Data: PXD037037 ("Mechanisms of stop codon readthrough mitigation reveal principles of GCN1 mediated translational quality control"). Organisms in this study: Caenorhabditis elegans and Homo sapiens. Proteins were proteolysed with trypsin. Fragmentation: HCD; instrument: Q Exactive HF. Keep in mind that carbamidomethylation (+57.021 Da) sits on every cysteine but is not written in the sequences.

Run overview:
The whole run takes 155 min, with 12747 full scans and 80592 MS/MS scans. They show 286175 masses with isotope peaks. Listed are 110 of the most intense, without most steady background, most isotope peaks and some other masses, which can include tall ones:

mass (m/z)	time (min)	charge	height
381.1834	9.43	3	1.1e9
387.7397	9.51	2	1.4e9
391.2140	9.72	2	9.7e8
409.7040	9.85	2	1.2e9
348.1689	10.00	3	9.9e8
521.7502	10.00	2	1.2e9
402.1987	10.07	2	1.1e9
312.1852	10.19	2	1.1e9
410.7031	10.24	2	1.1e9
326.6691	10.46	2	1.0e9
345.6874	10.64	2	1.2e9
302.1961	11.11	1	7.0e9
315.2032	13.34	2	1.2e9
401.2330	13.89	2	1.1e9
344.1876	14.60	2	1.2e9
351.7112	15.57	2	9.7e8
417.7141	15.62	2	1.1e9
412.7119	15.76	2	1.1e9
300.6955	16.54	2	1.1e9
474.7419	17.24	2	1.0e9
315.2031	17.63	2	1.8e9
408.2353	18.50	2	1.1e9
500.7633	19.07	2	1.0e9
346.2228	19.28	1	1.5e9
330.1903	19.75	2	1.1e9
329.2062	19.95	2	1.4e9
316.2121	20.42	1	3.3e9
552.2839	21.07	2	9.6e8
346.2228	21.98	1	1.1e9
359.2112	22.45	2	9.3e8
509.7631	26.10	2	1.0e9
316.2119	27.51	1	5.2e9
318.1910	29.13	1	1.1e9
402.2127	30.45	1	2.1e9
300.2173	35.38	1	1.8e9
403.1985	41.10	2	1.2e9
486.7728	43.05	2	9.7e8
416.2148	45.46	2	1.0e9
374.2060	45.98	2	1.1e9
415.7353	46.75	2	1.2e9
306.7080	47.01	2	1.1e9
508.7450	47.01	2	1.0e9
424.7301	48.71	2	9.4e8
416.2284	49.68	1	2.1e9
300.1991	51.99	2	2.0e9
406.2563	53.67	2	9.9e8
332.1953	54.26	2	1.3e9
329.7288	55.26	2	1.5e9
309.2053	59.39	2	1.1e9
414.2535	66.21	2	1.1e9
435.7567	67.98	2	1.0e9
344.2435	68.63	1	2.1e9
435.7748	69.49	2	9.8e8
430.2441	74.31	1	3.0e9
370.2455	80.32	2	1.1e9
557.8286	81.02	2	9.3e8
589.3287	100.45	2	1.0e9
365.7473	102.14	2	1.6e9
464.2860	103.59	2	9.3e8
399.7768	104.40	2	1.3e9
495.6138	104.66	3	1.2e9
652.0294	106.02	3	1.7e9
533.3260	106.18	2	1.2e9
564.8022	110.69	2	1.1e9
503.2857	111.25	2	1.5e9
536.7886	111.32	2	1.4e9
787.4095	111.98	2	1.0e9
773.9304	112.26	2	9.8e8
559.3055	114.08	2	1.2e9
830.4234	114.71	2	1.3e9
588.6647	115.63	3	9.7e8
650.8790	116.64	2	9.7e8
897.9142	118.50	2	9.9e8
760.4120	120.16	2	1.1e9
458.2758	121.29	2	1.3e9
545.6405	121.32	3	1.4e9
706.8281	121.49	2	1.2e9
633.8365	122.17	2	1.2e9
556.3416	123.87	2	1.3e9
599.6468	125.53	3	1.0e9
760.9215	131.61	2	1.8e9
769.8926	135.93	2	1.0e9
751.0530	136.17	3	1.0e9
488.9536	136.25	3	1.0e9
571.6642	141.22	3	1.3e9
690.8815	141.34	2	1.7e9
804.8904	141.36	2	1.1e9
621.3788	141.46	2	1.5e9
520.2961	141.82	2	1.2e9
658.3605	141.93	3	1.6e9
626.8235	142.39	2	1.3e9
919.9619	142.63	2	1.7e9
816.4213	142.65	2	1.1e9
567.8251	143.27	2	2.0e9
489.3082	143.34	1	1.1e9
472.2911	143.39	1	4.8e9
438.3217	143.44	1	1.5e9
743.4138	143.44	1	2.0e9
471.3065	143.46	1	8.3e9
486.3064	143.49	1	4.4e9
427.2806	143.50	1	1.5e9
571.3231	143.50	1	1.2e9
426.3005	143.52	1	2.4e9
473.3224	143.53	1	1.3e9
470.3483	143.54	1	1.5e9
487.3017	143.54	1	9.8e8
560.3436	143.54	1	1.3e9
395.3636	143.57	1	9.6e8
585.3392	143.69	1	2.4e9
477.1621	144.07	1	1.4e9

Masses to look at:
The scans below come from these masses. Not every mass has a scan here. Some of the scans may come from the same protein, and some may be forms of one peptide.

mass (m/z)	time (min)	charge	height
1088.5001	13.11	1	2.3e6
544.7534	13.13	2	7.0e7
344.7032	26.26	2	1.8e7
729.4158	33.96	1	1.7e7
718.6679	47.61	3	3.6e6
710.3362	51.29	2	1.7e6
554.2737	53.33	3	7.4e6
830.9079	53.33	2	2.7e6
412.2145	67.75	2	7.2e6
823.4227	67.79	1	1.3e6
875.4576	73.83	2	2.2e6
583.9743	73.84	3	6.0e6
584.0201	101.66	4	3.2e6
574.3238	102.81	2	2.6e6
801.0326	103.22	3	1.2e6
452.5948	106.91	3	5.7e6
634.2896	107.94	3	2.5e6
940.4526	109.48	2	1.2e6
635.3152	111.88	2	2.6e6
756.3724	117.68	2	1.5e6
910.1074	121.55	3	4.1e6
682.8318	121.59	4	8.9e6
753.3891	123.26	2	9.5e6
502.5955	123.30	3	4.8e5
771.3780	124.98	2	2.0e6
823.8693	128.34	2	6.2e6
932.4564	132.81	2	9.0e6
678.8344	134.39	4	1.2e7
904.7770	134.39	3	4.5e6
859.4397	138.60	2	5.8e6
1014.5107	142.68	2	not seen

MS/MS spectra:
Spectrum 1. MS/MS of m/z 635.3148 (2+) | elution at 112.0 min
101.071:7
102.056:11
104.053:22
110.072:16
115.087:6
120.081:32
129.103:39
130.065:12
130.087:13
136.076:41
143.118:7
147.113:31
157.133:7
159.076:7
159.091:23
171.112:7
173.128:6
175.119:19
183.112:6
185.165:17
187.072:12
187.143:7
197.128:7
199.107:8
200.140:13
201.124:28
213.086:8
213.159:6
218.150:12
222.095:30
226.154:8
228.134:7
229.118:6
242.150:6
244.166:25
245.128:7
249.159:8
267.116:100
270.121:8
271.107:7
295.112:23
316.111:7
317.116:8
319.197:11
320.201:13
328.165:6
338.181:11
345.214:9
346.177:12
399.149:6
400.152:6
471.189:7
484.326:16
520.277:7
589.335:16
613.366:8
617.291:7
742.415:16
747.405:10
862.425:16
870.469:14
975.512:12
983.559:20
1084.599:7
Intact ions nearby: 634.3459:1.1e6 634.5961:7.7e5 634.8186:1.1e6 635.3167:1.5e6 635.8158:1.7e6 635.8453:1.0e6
Ranking: {"MYLDGTPFTPK": "secure"}
Source protein: S5 DRBM domain-containing protein (sel-1, G5EFG0)
Matched peaks:
- 104.05: imm(M)
- 120.08: imm(F)
- 129.10: y1-18
- 130.09: y1-17
- 136.08: imm(Y)
- 147.11: y1
- 226.15: y2-18
- 244.17: y2
- 267.12: a2
- 295.11: b2
- 328.17: int. TPF-18
- 345.21: y3
- 346.18: int. TPF
- 589.34: y5
- 747.41: y7
- 862.43: y8
- 975.51: y9

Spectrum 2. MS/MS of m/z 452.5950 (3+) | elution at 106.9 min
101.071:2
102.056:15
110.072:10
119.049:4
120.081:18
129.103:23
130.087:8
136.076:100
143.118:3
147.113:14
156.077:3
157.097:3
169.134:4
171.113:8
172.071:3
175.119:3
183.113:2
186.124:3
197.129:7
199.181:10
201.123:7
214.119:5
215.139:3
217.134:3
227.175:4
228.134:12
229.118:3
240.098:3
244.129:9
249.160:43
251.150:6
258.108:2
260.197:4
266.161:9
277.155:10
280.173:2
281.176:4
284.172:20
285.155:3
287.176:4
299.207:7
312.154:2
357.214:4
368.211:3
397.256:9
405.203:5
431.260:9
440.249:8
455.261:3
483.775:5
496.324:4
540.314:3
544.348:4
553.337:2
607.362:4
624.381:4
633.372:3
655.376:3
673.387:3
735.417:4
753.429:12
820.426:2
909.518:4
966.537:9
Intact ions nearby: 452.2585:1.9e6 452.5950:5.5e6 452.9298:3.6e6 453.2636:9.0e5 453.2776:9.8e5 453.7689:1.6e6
Ranking: {"YLLGGVEQVIHK": "secure"}
Source protein: Eukaryotic translation initiation factor 5 (C37C3.2, Q22918)
Matched peaks:
- 101.07: imm(Q)
- 102.06: imm(E)
- 110.07: imm(H)
- 129.10: y1-18
- 130.09: y1-17
- 136.08: imm(Y)
- 143.12: int. LG-28
- 147.11: y1
- 157.10: int. GV
- 171.11: int. LG
- 199.18: int. LL-28
- 201.12: int. VE-28
- 214.12: int. GGV
- 227.18: int. LL
- 228.13: int. QV
- 229.12: int. VE
- 240.10: int. EQ-18
- 249.16: a2
- 251.15: int. IH
- 258.11: int. EQ
- 266.16: y2-18
- 277.16: b2
- 284.17: y2
- 368.21: y6-18^2
- 397.26: y3
- 455.26: y8^2
- 483.78: y9^2
- 496.32: y4
- 540.31: y10^2
- 607.36: y5-17
- 624.38: y5
- 735.42: y6-18
- 753.43: y6
- 909.52: y8
- 966.54: y9
Likely interfering peptide: KDPVLEELGNLK [z=3] - b2 244.13, y2 260.20, y4 431.26, b4 440.25, y5 544.35, b5 553.34, y6 673.39

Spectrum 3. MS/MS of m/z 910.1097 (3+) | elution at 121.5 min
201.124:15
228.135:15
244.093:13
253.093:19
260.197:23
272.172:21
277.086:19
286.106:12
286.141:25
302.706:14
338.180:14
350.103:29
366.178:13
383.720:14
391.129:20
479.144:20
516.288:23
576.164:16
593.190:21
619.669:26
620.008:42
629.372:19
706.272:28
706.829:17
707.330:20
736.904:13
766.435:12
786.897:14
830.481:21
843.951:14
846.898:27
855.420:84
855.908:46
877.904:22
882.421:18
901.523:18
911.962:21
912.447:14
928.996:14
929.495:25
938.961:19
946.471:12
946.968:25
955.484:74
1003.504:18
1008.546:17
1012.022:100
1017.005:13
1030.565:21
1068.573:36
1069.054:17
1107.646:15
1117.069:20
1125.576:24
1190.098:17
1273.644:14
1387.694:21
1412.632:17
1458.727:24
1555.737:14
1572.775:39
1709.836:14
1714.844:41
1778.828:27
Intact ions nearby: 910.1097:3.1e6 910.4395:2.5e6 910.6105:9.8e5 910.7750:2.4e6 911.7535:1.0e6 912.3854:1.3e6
Ranking: {"SDM(+15.99)ENIISIHNANNEEAWREVLK": "secure"}
Source protein: Probable holocytochrome-c-type synthase (cchl-1, P53703)
Matched peaks:
- 201.12: int. IS
- 228.14: int. NI
- 244.09: int. EN
- 260.20: y2
- 277.09: int. M(+15.99)E
- 286.11: b3-64
- 338.18: int. SIH
- 350.10: b3
- 391.13: int. M(+15.99)EN
- 479.14: b4
- 576.16: b5-17
- 593.19: b5
- 706.27: b6
- 786.90: y13^2
- 830.48: y6
- 846.90: y14-17^2
- 855.42: y14^2
- 901.52: y7
- 911.96: y15^2
- 946.47: y16-18^2
- 946.97: y16-17^2
- 955.48: y16^2
- 1003.50: y17-17^2
- 1012.02: y17^2
- 1030.57: y8
- 1068.57: y18^2
- 1117.07: y19-17^2
- 1125.58: y19^2
- 1190.10: y20^2
- 1273.64: y10
- 1387.69: y11
- 1458.73: y12
- 1555.74: y13-17
- 1572.78: y13
- 1709.84: y14

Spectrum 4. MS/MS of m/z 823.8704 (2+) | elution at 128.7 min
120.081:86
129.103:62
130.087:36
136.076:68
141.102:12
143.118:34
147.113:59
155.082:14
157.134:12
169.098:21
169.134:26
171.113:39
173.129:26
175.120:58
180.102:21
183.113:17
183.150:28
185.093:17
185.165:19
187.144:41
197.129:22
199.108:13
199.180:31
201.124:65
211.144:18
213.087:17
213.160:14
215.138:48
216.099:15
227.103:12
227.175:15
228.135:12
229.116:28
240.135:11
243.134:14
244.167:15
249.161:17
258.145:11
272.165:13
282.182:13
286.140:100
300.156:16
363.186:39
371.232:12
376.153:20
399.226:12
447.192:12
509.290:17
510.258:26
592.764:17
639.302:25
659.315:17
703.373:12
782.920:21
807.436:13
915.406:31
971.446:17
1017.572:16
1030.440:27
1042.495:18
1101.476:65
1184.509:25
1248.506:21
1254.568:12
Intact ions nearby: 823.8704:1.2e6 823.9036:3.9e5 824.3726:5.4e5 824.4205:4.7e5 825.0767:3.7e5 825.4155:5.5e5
Ranking: {"VADLM(+15.99)ADFEEFSEK": "secure"}
Source protein: Adenylosuccinate synthetase (adss-1, P91134)
Matched peaks:
- 120.08: imm(F)
- 129.10: y1-18
- 130.09: y1-17
- 143.12: a2
- 147.11: y1
- 171.11: b2
- 258.15: a3
- 286.14: b3
- 300.16: int. ADL
- 363.19: y3
- 371.23: a4
- 376.15: int. DLM(+15.99)
- 399.23: b4
- 447.19: int. ADLM(+15.99)
- 510.26: y4
- 639.30: y5
- 915.41: y7
- 1030.44: y8
- 1101.48: y9
- 1184.51: y10-64
- 1248.51: y10

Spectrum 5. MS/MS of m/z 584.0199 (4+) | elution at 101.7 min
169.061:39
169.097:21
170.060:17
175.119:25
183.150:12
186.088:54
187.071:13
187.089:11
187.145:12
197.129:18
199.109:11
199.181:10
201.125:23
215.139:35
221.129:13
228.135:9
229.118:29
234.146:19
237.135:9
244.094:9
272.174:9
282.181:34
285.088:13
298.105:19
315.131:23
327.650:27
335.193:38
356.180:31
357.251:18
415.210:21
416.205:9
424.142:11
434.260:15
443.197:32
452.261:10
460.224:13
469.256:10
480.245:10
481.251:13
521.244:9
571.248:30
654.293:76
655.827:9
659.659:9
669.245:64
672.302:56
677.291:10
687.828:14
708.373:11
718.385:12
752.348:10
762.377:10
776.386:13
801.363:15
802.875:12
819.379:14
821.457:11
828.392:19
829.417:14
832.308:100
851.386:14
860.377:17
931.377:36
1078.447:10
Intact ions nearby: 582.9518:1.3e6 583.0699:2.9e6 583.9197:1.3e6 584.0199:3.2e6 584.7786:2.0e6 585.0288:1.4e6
Ranking: {"GQELWDTETM(+15.99)GHDVFHVTSK": "secure"}
Source protein: Uncharacterized protein T09A5.5 (T09A5.5, P45965)
Matched peaks:
- 169.06: b2-17
- 186.09: b2
- 187.09: b2 M+1
- 234.15: y2
- 298.11: b3-17
- 315.13: b3
- 335.19: y3
- 434.26: y4
- 655.83: y12-64^2
- 687.83: y12^2
- 718.39: y6
- 752.35: y13^2
- 802.88: y14^2
- 828.39: y15-64^2
- 851.39: y15-18^2
- 860.38: y15^2

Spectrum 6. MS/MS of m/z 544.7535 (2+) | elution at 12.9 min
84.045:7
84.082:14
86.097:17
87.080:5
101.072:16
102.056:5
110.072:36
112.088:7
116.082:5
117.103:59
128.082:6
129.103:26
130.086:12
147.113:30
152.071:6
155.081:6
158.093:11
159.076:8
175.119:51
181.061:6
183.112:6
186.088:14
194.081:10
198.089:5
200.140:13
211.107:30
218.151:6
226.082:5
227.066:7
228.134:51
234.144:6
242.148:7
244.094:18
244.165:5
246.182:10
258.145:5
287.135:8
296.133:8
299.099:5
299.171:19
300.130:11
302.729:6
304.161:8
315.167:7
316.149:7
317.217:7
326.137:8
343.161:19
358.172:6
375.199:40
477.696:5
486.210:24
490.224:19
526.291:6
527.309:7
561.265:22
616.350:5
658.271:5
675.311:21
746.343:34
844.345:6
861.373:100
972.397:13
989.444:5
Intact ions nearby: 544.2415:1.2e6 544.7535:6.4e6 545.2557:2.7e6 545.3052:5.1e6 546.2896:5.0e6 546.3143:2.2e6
Ranking: {"VQDANADAER": "secure"}
Source protein: Probable holocytochrome-c-type synthase (cchl-1, P53703)
Matched peaks:
- 84.05: imm(E-18)
- 101.07: imm(Q)
- 102.06: imm(E)
- 112.09: imm(R-17)
- 158.09: y1-17
- 175.12: y1
- 186.09: int. AN
- 200.14: a2
- 211.11: b2-17
- 228.13: b2
- 244.09: int. QD
- 287.14: y2-17
- 304.16: y2
- 315.17: a3
- 326.14: b3-17
- 343.16: b3
- 358.17: y3-17
- 375.20: y3
- 486.21: y9-18^2
- 490.22: y4
- 561.27: y5
- 658.27: y6-17
- 675.31: y6
- 746.34: y7
- 844.35: y8-17
- 861.37: y8
- 972.40: y9-17

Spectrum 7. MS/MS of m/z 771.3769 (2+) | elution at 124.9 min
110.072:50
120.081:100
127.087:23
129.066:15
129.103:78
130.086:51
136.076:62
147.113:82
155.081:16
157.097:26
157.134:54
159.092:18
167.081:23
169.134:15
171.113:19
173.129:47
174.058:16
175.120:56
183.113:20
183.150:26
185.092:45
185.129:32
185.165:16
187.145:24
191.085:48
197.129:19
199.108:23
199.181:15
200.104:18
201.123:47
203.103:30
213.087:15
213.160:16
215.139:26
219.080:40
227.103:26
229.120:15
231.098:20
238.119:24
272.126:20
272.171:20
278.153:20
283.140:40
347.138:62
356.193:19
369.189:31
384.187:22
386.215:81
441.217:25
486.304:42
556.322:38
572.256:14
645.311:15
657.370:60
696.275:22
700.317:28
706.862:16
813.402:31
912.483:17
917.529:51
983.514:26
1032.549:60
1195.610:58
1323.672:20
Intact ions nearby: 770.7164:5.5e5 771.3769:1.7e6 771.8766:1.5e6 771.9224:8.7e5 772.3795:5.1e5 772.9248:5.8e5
Ranking: {"SSPSAQAVLGAMYMK isolated at M+1": "favoured", "SSPSAQ(+0.98)AVLGAMYMK": "outside chance"}
Deamidation and a 13C precursor both add about 1 Da.
Source protein: S5 DRBM domain-containing protein (sel-1, G5EFG0)
Matched peaks, taking the likeliest candidate:
- 129.10: y1-18
- 130.09: y1-17
- 136.08: imm(Y)
- 147.11: y1
- 272.13: b3
- 278.15: y2
- 441.22: y3
- 572.26: y4
- 700.32: y6
- 813.40: y7
- 983.51: y9

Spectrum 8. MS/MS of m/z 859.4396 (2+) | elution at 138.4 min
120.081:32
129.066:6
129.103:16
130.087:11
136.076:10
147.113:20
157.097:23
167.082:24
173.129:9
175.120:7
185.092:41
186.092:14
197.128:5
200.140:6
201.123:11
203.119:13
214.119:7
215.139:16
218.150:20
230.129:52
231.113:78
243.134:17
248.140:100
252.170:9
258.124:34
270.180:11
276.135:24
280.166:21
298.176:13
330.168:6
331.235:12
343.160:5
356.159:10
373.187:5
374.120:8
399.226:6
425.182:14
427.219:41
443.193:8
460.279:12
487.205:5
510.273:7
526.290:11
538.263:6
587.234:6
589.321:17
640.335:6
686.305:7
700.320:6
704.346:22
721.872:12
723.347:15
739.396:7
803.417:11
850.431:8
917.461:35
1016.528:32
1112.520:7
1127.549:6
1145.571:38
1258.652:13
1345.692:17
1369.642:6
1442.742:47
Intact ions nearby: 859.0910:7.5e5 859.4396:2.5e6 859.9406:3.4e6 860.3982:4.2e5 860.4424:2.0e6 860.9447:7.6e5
Ranking: {"QFPSIEVNVDEELAK": "secure"}
Source protein: Adenylosuccinate synthetase (adss-1, P91134)
Matched peaks:
- 120.08: imm(F)
- 129.10: y1-18
- 130.09: y1-17
- 147.11: y1
- 157.10: int. PS-28
- 167.08: int. PS-18
- 185.09: int. PS
- 200.14: y2-18
- 201.12: y2-17
- 214.12: int. VN
- 215.14: int. IE-28
- 218.15: y2
- 243.13: int. IE
- 248.14: a2
- 258.12: b2-18
- 276.14: b2
- 280.17: int. PSI-18
- 298.18: int. PSI
- 330.17: int. SIE
- 331.24: y3
- 343.16: int. EVN
- 356.16: b3-17
- 373.19: b3
- 374.12: int. DEE
- 427.22: int. PSIE
- 443.19: b4-17
- 460.28: y4
- 487.21: int. DEEL
- 526.29: int. PSIEV
- 589.32: y5
- 640.34: int. PSIEVN
- 704.35: y6
- 721.87: y13^2
- 803.42: y7
- 850.43: precursor-18^2
- 917.46: y8
- 1016.53: y9
- 1112.52: b10-17
- 1127.55: y10-18
- 1145.57: y10
- 1258.65: y11
- 1345.69: y12
- 1369.64: b12-18
- 1442.74: y13

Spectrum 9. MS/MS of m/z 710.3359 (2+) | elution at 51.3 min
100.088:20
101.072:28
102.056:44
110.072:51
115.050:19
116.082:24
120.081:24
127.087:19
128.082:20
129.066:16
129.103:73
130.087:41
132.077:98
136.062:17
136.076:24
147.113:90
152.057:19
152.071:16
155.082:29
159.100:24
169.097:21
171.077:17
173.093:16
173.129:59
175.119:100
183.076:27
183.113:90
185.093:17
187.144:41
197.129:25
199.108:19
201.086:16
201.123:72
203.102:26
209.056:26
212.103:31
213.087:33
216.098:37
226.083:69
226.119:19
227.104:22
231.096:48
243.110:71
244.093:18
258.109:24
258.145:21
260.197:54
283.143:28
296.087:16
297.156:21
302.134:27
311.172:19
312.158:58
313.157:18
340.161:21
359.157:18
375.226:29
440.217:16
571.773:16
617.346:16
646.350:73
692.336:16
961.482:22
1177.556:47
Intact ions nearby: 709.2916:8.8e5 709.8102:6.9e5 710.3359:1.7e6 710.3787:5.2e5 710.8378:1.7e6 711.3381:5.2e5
Ranking: {"NQSETNEEIDLK": "secure"}
Source protein: PH domain-containing protein (C26B9.1, Q18202)
Matched peaks:
- 101.07: imm(Q)
- 102.06: imm(E)
- 129.10: y1-18
- 130.09: y1-17
- 147.11: y1
- 226.08: b2-17
- 243.11: b2
- 260.20: y2
- 375.23: y3
- 617.35: y5
- 961.48: y8
- 1177.56: y10

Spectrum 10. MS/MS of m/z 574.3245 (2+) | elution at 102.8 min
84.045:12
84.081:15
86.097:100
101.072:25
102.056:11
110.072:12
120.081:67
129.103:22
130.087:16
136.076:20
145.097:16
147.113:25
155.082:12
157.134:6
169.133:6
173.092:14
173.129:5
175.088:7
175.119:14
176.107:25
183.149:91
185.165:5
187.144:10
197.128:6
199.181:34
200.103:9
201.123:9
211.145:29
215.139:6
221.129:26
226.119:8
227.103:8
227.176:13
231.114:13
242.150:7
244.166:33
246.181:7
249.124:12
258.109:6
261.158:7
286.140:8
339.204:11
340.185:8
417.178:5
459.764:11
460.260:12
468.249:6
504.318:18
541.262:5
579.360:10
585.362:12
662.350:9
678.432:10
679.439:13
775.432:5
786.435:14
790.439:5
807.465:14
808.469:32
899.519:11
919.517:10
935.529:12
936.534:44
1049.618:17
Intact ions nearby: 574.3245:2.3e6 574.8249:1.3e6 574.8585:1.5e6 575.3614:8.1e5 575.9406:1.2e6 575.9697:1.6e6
Ranking: {"FTLSNPELVK": "secure"}
Source protein: F-box domain-containing protein (fbxc-50, O16541)
Matched peaks:
- 84.05: imm(E-18)
- 84.08: imm(K-17)
- 86.10: imm(L/I)
- 102.06: imm(E)
- 120.08: imm(F)
- 129.10: y1-18
- 130.09: y1-17
- 147.11: y1
- 221.13: a2
- 231.11: b2-18
- 246.18: y2
- 249.12: b2
- 340.19: int. PEL
- 585.36: y5
- 786.44: y7
- 899.52: y8

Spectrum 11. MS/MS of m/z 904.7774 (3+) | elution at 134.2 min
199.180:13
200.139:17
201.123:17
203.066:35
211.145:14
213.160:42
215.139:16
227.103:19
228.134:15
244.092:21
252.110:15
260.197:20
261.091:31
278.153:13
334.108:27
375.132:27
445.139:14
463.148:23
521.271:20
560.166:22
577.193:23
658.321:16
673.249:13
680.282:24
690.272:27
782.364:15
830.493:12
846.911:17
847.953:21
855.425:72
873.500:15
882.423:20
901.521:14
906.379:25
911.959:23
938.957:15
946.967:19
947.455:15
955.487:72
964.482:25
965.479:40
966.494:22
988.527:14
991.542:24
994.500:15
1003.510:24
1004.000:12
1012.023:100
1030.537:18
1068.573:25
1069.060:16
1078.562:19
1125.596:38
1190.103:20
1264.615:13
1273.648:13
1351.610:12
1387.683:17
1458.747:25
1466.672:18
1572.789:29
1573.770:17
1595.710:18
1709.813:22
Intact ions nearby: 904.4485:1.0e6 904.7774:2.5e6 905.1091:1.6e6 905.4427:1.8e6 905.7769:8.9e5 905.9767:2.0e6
Compared with scan 3, this peptide measures about 16.00 Da lighter. The peaks in common include scan 3's y14, y14^2, y15^2, y16^2, y17^2, y18^2, y19^2 and y20^2. Moved by the same mass: scan 3's b3 to 334.11, b4 to 463.15, b5 to 577.19, b6 to 690.27.
Ranking: {"SDMENIISIHNANNEEAWREVLK": "secure"}
Source protein: Probable holocytochrome-c-type synthase (cchl-1, P53703)
Matched peaks:
- 200.14: int. NI-28
- 201.12: int. IS
- 203.07: b2
- 213.16: int. VL
- 228.13: int. NI
- 244.09: int. EN
- 252.11: int. HN
- 260.20: y2
- 261.09: int. ME
- 334.11: b3
- 375.13: int. MEN
- 445.14: b4-18
- 463.15: b4
- 560.17: b5-17
- 577.19: b5
- 673.25: b6-17
- 690.27: b6
- 830.49: y6
- 846.91: y14-17^2
- 855.43: y14^2
- 901.52: y7
- 911.96: y15^2
- 946.97: y16-17^2
- 955.49: y16^2
- 1003.51: y17-17^2
- 1012.02: y17^2
- 1068.57: y18^2
- 1125.60: y19^2
- 1190.10: y20^2
- 1273.65: y10
- 1387.68: y11
- 1458.75: y12
- 1572.79: y13
- 1709.81: y14

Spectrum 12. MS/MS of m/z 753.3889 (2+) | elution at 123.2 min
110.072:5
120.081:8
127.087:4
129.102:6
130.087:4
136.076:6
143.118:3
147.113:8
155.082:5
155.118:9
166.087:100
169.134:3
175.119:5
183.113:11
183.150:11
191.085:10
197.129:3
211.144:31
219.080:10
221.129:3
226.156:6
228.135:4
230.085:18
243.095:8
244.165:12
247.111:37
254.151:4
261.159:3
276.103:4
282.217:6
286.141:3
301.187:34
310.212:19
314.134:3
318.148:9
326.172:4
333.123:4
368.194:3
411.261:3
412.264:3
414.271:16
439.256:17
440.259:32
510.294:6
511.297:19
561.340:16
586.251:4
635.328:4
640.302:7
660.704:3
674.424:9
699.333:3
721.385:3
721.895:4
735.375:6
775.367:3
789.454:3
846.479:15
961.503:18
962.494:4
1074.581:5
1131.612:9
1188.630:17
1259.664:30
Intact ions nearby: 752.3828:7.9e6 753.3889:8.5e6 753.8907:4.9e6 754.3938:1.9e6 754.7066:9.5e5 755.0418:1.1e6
Ranking: {"VM(+15.99)AGGLDGDIFIGPK": "secure"}
Source protein: Actin (arp-1, Q9NA98)
Matched peaks:
- 120.08: imm(F)
- 129.10: y1-18
- 130.09: y1-17
- 147.11: y1
- 183.11: b2-64
- 226.16: y2-18
- 228.14: int. GGL
- 244.17: y2
- 247.11: b2
- 254.15: b3-64
- 276.10: int. M(+15.99)AG
- 286.14: int. GLD
- 301.19: y3
- 318.15: b3
- 333.12: int. M(+15.99)AGG
- 368.19: b5-64
- 414.27: y4
- 561.34: y5
- 674.42: y6
- 721.39: precursor-64^2
- 789.45: y7
- 846.48: y8
- 961.50: y9
- 1074.58: y10
- 1131.61: y11
- 1188.63: y12
- 1259.66: y13

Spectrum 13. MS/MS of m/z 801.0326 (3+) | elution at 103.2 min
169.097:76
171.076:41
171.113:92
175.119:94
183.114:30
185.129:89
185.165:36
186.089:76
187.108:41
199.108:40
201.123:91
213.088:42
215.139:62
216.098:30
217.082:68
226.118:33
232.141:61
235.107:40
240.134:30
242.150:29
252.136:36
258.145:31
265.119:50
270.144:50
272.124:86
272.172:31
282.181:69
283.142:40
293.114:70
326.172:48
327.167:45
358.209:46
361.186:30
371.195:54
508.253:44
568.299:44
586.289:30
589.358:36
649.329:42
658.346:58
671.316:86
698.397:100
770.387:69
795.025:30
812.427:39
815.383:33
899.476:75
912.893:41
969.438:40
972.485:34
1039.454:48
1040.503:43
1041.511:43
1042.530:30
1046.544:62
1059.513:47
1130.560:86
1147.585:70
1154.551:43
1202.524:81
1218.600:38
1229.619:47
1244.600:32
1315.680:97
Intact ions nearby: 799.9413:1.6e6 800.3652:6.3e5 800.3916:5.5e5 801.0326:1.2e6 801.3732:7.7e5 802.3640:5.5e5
Ranking: {"VAYELCEDQHNNGVVYFEGR isolated at M+2": "favoured", "VAYELCEDQHNN(+0.98)GVVYFEGR isolated at M+1": "outside chance"}
Deamidation and a 13C precursor both add about 1 Da.
Source protein: adenosine deaminase (adah-1, H2KYI5)
Matched peaks, taking the likeliest candidate:
- 171.11: b2
- 175.12: y1
- 232.14: y2
- 361.19: y3
- 508.25: y4
- 671.32: y5
- 770.39: y6
- 1040.50: y9
- 1041.51: y9 M+1
- 1154.55: y10

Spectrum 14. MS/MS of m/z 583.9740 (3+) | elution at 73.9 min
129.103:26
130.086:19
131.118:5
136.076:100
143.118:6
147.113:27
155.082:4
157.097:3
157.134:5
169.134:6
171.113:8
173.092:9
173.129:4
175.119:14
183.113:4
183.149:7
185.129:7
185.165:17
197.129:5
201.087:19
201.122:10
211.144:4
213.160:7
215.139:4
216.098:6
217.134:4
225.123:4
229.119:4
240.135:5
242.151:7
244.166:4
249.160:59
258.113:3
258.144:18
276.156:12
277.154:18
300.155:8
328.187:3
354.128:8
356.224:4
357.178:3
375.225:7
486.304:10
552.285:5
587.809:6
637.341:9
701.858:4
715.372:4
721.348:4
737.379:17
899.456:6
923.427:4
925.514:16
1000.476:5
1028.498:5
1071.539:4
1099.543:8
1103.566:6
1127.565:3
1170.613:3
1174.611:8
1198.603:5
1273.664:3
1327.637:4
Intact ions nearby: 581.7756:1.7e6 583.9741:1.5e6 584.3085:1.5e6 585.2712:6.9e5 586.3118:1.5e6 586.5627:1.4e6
Ranking: {"YLAEVASEDRAAVVEK": "secure"}
Source protein: 14-3-3-like protein 1 (par-5, P41932)
Matched peaks:
- 129.10: y1-18
- 130.09: y1-17
- 136.08: imm(Y)
- 143.12: int. VA-28
- 147.11: y1
- 157.13: int. LA-28
- 171.11: int. VA
- 173.09: int. AE-28
- 185.13: int. LA
- 201.09: int. AE
- 201.12: int. EV-28
- 229.12: int. EV
- 242.15: int. AAV
- 249.16: a2
- 258.14: y2-18
- 276.16: y2
- 277.15: b2
- 300.16: int. AEV
- 328.19: int. VVE
- 375.23: y3
- 552.29: y10^2
- 587.81: y11^2
- 637.34: y12^2
- 701.86: y13^2
- 737.38: y14^2
- 1103.57: y10
- 1174.61: y11
- 1273.66: y12

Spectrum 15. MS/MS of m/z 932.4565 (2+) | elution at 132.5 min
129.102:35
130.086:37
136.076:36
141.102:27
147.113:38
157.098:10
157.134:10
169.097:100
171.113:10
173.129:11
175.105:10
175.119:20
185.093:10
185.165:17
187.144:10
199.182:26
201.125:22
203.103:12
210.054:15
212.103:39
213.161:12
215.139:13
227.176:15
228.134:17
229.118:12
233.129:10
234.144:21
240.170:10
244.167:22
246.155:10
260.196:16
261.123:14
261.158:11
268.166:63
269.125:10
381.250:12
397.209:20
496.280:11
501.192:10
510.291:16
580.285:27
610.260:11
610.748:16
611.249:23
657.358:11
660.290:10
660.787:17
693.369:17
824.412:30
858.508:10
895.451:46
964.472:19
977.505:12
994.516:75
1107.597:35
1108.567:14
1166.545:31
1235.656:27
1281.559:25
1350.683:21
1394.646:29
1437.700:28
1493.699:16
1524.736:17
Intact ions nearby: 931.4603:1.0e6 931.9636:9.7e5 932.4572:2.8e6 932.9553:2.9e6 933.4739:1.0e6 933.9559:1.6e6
Ranking: {"AGPNSSDQIVAMLYQNR": "secure"}
Source protein: Mitochondrial import receptor subunit tomm-70 (tomm-70, Q02335)
Matched peaks:
- 136.08: imm(Y)
- 175.12: y1
- 269.13: int. GPN
- 501.19: int. PNSSD
- 580.29: y4
- 611.25: b7-18
- 693.37: y5
- 824.41: y6
- 895.45: y7
- 994.52: y8
- 1107.60: y9
- 1235.66: y10
- 1350.68: y11
- 1437.70: y12
- 1524.74: y13

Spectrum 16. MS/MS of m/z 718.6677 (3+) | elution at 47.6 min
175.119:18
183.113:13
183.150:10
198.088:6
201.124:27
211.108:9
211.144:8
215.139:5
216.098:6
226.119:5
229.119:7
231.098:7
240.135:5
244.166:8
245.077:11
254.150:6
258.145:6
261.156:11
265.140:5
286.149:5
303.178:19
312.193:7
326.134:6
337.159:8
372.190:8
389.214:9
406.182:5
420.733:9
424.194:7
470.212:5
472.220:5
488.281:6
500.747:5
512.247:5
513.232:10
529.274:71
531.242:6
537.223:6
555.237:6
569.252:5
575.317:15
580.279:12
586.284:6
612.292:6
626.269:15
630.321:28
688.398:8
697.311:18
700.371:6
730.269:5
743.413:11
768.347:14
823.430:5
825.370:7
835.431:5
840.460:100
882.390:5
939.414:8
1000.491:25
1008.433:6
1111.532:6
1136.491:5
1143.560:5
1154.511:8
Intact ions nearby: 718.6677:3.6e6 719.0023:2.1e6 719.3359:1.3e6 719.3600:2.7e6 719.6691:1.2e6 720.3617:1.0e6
Ranking: {"AQHSMAAAGGGSQCPLTPEQR": "secure"}
Source protein: Probable holocytochrome-c-type synthase (cchl-1, P53703)
Matched peaks:
- 175.12: y1
- 183.15: int. PL-28
- 198.09: int. SQ-18
- 211.14: int. PL
- 215.14: int. LT
- 216.10: int. SQ
- 265.14: y4^2
- 286.15: y2-17
- 303.18: y2
- 312.19: int. PLT
- 337.16: b3
- 406.18: b4-18
- 420.73: y7^2
- 424.19: b4
- 470.21: b11^2
- 472.22: int. CPLT
- 500.75: y8^2
- 512.25: y4-17
- 529.27: y4
- 537.22: b5-18
- 555.24: b5
- 626.27: b6
- 630.32: y5
- 697.31: b7
- 743.41: y6
- 768.35: b8
- 823.43: y7-17
- 825.37: b9
- 840.46: y7
- 882.39: b10
- 939.41: b11
- 1000.49: y8
- 1008.43: b12-18
- 1111.53: y9-17
- 1136.49: b13-18
- 1154.51: b13

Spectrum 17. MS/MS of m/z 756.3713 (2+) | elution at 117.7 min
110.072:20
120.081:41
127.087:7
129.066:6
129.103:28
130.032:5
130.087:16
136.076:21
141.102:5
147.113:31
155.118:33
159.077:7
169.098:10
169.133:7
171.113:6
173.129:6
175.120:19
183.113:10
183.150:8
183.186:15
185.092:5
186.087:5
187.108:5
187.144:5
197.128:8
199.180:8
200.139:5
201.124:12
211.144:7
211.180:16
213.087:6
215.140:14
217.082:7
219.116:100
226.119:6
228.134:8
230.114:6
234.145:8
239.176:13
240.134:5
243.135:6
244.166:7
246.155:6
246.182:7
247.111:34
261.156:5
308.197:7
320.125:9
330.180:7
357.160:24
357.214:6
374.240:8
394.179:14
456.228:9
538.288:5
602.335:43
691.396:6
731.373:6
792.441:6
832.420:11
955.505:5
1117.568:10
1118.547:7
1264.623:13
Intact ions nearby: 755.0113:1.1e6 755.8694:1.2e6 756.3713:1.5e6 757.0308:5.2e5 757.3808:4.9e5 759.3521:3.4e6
Ranking: {"M(+15.99)VFGDLTEPMQVK isolated at M+1": "secure"}
Source protein: Probable N-acetylgalactosaminyltransferase 8 (gly-8, O45293)
Matched peaks:
- 120.08: imm(F)
- 129.10: y1-18
- 130.09: y1-17
- 147.11: y1
- 183.11: b2-64
- 187.14: int. LT-28
- 197.13: int. LT-18
- 200.14: int. QV-28
- 215.14: int. LT
- 219.12: a2
- 228.13: int. QV
- 246.18: y2
- 247.11: b2
- 320.13: int. FGD
- 330.18: b3-64
- 357.16: int. PMQ
- 357.21: y3-17
- 374.24: y3
- 394.18: b3
- 456.23: int. PMQV
- 602.34: y5
- 731.37: y6
- 832.42: y7
- 1264.62: y11

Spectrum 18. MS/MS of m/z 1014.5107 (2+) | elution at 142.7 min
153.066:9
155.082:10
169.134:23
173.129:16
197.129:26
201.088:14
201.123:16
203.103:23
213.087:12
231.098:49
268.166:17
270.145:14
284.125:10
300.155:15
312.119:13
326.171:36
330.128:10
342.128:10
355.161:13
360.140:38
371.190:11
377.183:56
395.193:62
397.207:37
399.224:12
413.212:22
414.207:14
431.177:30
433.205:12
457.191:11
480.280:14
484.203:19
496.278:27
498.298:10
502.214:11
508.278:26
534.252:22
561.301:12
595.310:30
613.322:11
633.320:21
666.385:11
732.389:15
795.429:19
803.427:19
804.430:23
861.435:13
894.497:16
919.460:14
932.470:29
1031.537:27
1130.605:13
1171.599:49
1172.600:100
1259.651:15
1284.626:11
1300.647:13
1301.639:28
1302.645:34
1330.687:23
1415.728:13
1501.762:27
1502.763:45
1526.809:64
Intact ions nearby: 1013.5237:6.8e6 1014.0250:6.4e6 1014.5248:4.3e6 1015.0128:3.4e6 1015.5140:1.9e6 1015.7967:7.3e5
Ranking: {"TEEAAPVAEVVAEVVTNGDK": "secure"}
Source protein: RRM domain-containing protein (hrpr-1, Q9NLD1)
Matched peaks:
- 203.10: a2
- 213.09: b2-18
- 231.10: b2
- 268.17: int. APV
- 300.16: int. VAE
- 312.12: int. EEA-18
- 330.13: int. EEA
- 342.13: b3-18
- 360.14: b3
- 397.21: int. PVAE
- 399.22: int. VAEV
- 431.18: b4
- 433.21: y4
- 484.20: b5-18
- 496.28: int. PVAEV
- 502.21: b5
- 534.25: y5
- 633.32: y6
- 732.39: y7
- 861.44: y8
- 932.47: y9
- 1031.54: y10
- 1130.61: y11
- 1259.65: y12
- 1330.69: y13
- 1526.81: y15

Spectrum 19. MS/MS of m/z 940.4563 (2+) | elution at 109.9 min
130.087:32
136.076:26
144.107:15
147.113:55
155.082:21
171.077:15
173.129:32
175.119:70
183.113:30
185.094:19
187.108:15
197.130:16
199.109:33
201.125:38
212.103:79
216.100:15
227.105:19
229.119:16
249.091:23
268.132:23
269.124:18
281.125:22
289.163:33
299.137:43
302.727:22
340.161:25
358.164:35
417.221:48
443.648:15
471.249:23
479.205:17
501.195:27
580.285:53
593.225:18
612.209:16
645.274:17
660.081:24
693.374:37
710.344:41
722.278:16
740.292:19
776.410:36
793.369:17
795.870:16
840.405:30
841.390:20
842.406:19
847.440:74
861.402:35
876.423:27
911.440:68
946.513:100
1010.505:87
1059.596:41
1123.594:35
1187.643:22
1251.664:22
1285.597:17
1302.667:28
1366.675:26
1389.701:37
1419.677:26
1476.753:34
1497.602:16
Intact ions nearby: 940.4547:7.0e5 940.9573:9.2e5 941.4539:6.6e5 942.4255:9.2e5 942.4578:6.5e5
Relative to scan 15, the neutral mass is about 16.00 Da heavier. The peaks in common include that scan's y1, y4 and y5. Moved by the same mass: that scan's y6 to 840.41, y7 to 911.44, y8 to 1010.51, y9 to 1123.59, y10 to 1251.66.
Ranking: {"AGPNSSDQIVAM(+15.99)LYQNR": "secure"}
Source protein: Mitochondrial import receptor subunit tomm-70 (tomm-70, Q02335)
Matched peaks:
- 136.08: imm(Y)
- 175.12: y1
- 269.12: int. GPN
- 281.13: int. PNS-18
- 289.16: y2
- 299.14: int. PNS
- 340.16: b4
- 417.22: y3
- 501.20: int. PNSSD
- 580.29: y4
- 693.37: y5
- 740.29: b8-17
- 776.41: y6-64
- 840.41: y6
- 847.44: y7-64
- 876.42: y15^2
- 911.44: y7
- 946.51: y8-64
- 1010.51: y8
- 1059.60: y9-64
- 1123.59: y9
- 1251.66: y10
- 1366.68: y11
- 1476.75: y13-64

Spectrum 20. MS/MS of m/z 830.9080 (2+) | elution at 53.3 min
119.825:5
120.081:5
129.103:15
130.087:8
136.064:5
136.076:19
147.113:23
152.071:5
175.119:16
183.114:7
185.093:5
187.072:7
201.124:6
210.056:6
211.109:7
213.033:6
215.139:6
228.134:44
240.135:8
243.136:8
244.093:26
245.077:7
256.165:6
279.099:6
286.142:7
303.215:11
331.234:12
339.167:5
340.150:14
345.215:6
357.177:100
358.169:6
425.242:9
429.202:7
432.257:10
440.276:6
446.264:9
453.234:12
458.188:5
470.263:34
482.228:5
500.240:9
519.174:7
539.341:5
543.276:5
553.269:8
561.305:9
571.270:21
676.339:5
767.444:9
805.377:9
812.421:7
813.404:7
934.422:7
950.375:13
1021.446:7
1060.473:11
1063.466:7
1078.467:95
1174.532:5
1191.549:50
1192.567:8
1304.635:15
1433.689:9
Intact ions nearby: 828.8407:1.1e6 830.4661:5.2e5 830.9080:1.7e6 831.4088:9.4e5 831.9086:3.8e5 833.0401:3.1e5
Ranking: {"INELIGSEEDEERK": "secure"}
Source protein: Mitochondrial import receptor subunit tomm-70 (tomm-70, Q02335)
Matched peaks:
- 129.10: y1-18
- 130.09: y1-17
- 147.11: y1
- 211.11: b2-17
- 215.14: int. EL-28
- 228.13: b2
- 243.14: int. EL
- 244.09: int. NE
- 245.08: int. ED
- 303.22: y2
- 339.17: b3-18
- 340.15: b3-17
- 357.18: b3
- 432.26: y3
- 453.23: b4-17
- 470.26: b4
- 561.31: y4
- 805.38: y6
- 934.42: y7
- 1021.45: y8
- 1078.47: y9
- 1174.53: y10-17
- 1191.55: y10
- 1304.64: y11
- 1433.69: y12

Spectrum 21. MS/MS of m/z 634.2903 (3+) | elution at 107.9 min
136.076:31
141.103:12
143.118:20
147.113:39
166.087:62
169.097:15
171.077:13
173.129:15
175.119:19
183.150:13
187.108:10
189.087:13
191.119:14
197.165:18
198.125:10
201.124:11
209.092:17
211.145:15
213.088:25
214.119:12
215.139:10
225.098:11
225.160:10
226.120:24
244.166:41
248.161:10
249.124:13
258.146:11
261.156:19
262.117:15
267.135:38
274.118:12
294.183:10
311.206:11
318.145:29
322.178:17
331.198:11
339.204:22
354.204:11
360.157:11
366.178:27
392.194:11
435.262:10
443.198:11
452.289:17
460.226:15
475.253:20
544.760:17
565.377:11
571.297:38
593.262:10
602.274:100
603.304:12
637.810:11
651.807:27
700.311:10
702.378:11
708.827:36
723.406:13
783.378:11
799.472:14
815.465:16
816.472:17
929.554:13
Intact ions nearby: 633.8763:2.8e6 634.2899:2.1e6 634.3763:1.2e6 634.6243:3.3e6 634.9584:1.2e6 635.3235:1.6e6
Ranking: {"RDNGKPDFSADVNMSTF": "secure"}
Source protein: RRM domain-containing protein (hrpr-1, Q9NLD1)
Matched peaks:
- 166.09: y1
- 249.12: y2-18
- 267.14: y2
- 360.16: int. PDF
- 392.19: b7^2
- 443.20: b4
- 544.76: b10^2
- 571.30: b5
- 593.26: b11-18^2
- 602.27: b11^2
- 651.81: b12^2
- 700.31: b13-17^2
- 708.83: b13^2
- 783.38: b7

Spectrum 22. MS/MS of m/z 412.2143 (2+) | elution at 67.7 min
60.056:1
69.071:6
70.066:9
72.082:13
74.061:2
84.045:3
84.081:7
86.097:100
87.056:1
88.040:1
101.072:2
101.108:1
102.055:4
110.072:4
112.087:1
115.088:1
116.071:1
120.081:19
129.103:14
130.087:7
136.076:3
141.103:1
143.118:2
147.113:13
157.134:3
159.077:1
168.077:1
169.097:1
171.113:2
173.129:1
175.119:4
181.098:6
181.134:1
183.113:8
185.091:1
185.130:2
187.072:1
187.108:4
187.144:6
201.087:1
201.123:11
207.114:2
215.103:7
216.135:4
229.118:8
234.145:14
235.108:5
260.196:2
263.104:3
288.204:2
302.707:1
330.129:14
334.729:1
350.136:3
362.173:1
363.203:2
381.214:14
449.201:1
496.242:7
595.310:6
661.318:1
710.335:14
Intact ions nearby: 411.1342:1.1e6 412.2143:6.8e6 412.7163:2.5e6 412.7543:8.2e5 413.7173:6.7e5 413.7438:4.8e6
Ranking: {"IDVDFSK": "secure"}
Source protein: Eukaryotic translation initiation factor 5 (C37C3.2, Q22918)
Matched peaks:
- 72.08: imm(V)
- 84.08: imm(K-17)
- 86.10: imm(L/I)
- 88.04: imm(D)
- 101.11: imm(K)
- 120.08: imm(F)
- 129.10: y1-18
- 130.09: y1-17
- 147.11: y1
- 187.11: int. DV-28
- 201.12: a2
- 207.11: int. FS-28
- 215.10: int. DV
- 216.14: y2-18
- 229.12: b2
- 234.15: y2
- 235.11: int. FS
- 263.10: int. DF
- 330.13: int. DVD
- 350.14: int. DFS
- 362.17: int. VDF
- 363.20: y3-18
- 381.21: y3
- 449.20: int. VDFS
- 496.24: y4
- 595.31: y5
- 710.34: y6

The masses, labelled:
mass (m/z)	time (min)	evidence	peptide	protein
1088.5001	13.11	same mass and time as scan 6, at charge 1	VQDANADAER	cchl-1
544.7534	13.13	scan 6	VQDANADAER	cchl-1
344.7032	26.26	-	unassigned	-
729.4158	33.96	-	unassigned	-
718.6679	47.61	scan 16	AQHSMAAAGGGSQCPLTPEQR	cchl-1
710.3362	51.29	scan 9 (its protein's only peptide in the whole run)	NQSETNEEIDLK	C26B9.1 (rests on one peptide)
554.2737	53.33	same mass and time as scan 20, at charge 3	INELIGSEEDEERK	tomm-70
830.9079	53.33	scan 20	INELIGSEEDEERK	tomm-70
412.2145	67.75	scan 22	IDVDFSK	C37C3.2
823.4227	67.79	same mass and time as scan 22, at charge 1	IDVDFSK	C37C3.2
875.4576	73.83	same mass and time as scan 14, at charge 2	YLAEVASEDRAAVVEK	par-5
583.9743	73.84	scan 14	YLAEVASEDRAAVVEK	par-5
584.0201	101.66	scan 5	GQELWDTETM(+15.99)GHDVFHVTSK	T09A5.5
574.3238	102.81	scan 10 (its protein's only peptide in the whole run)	FTLSNPELVK	fbxc-50 (rests on one peptide)
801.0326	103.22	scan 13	VAYELCEDQHNNGVVYFEGR isolated at M+2 (uncertain)	adah-1
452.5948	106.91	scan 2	YLLGGVEQVIHK	C37C3.2
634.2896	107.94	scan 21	RDNGKPDFSADVNMSTF	hrpr-1
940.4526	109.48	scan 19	AGPNSSDQIVAM(+15.99)LYQNR	tomm-70
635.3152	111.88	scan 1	MYLDGTPFTPK	sel-1
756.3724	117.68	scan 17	M(+15.99)VFGDLTEPMQVK isolated at M+1	gly-8
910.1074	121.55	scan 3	SDM(+15.99)ENIISIHNANNEEAWREVLK	cchl-1
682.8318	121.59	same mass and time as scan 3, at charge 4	SDM(+15.99)ENIISIHNANNEEAWREVLK	cchl-1
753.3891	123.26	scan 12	VM(+15.99)AGGLDGDIFIGPK	arp-1
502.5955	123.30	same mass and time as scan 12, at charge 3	VM(+15.99)AGGLDGDIFIGPK	arp-1
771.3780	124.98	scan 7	SSPSAQAVLGAMYMK isolated at M+1 (uncertain)	sel-1
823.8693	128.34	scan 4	VADLM(+15.99)ADFEEFSEK	adss-1
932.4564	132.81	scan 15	AGPNSSDQIVAMLYQNR	tomm-70
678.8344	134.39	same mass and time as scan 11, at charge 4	SDMENIISIHNANNEEAWREVLK	cchl-1
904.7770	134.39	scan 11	SDMENIISIHNANNEEAWREVLK	cchl-1
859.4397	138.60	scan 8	QFPSIEVNVDEELAK	adss-1
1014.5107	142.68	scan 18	TEEAAPVAEVVAEVVTNGDK	hrpr-1

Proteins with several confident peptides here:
- Scans 1 and 7: 2 peptides of S5 DRBM domain-containing protein (sel-1, G5EFG0). These scans cover residues 335-345 and 361-375 of its 685 residues.
- Scans 2 and 22: 2 peptides of Eukaryotic translation initiation factor 5 (C37C3.2, Q22918). These scans cover residues 146-152 and 300-311 of its 436 residues.
- Scans 3, 6, 11 and 16: 3 peptides of Probable holocytochrome-c-type synthase (cchl-1, P53703). These scans cover residues 10-19, 23-43 and 134-156 of its 280 residues.
- Scans 4 and 8: 2 peptides of Adenylosuccinate synthetase (adss-1, P91134). These scans cover residues 180-193 and 204-218 of its 457 residues.
- Scans 15, 19 and 20: 2 peptides of Mitochondrial import receptor subunit tomm-70 (tomm-70, Q02335). These scans cover residues 74-90 and 281-294 of its 569 residues.
- Scans 18 and 21: 2 peptides of RRM domain-containing protein (hrpr-1, Q9NLD1). These scans cover residues 22-41 and 595-611 of its 611 residues.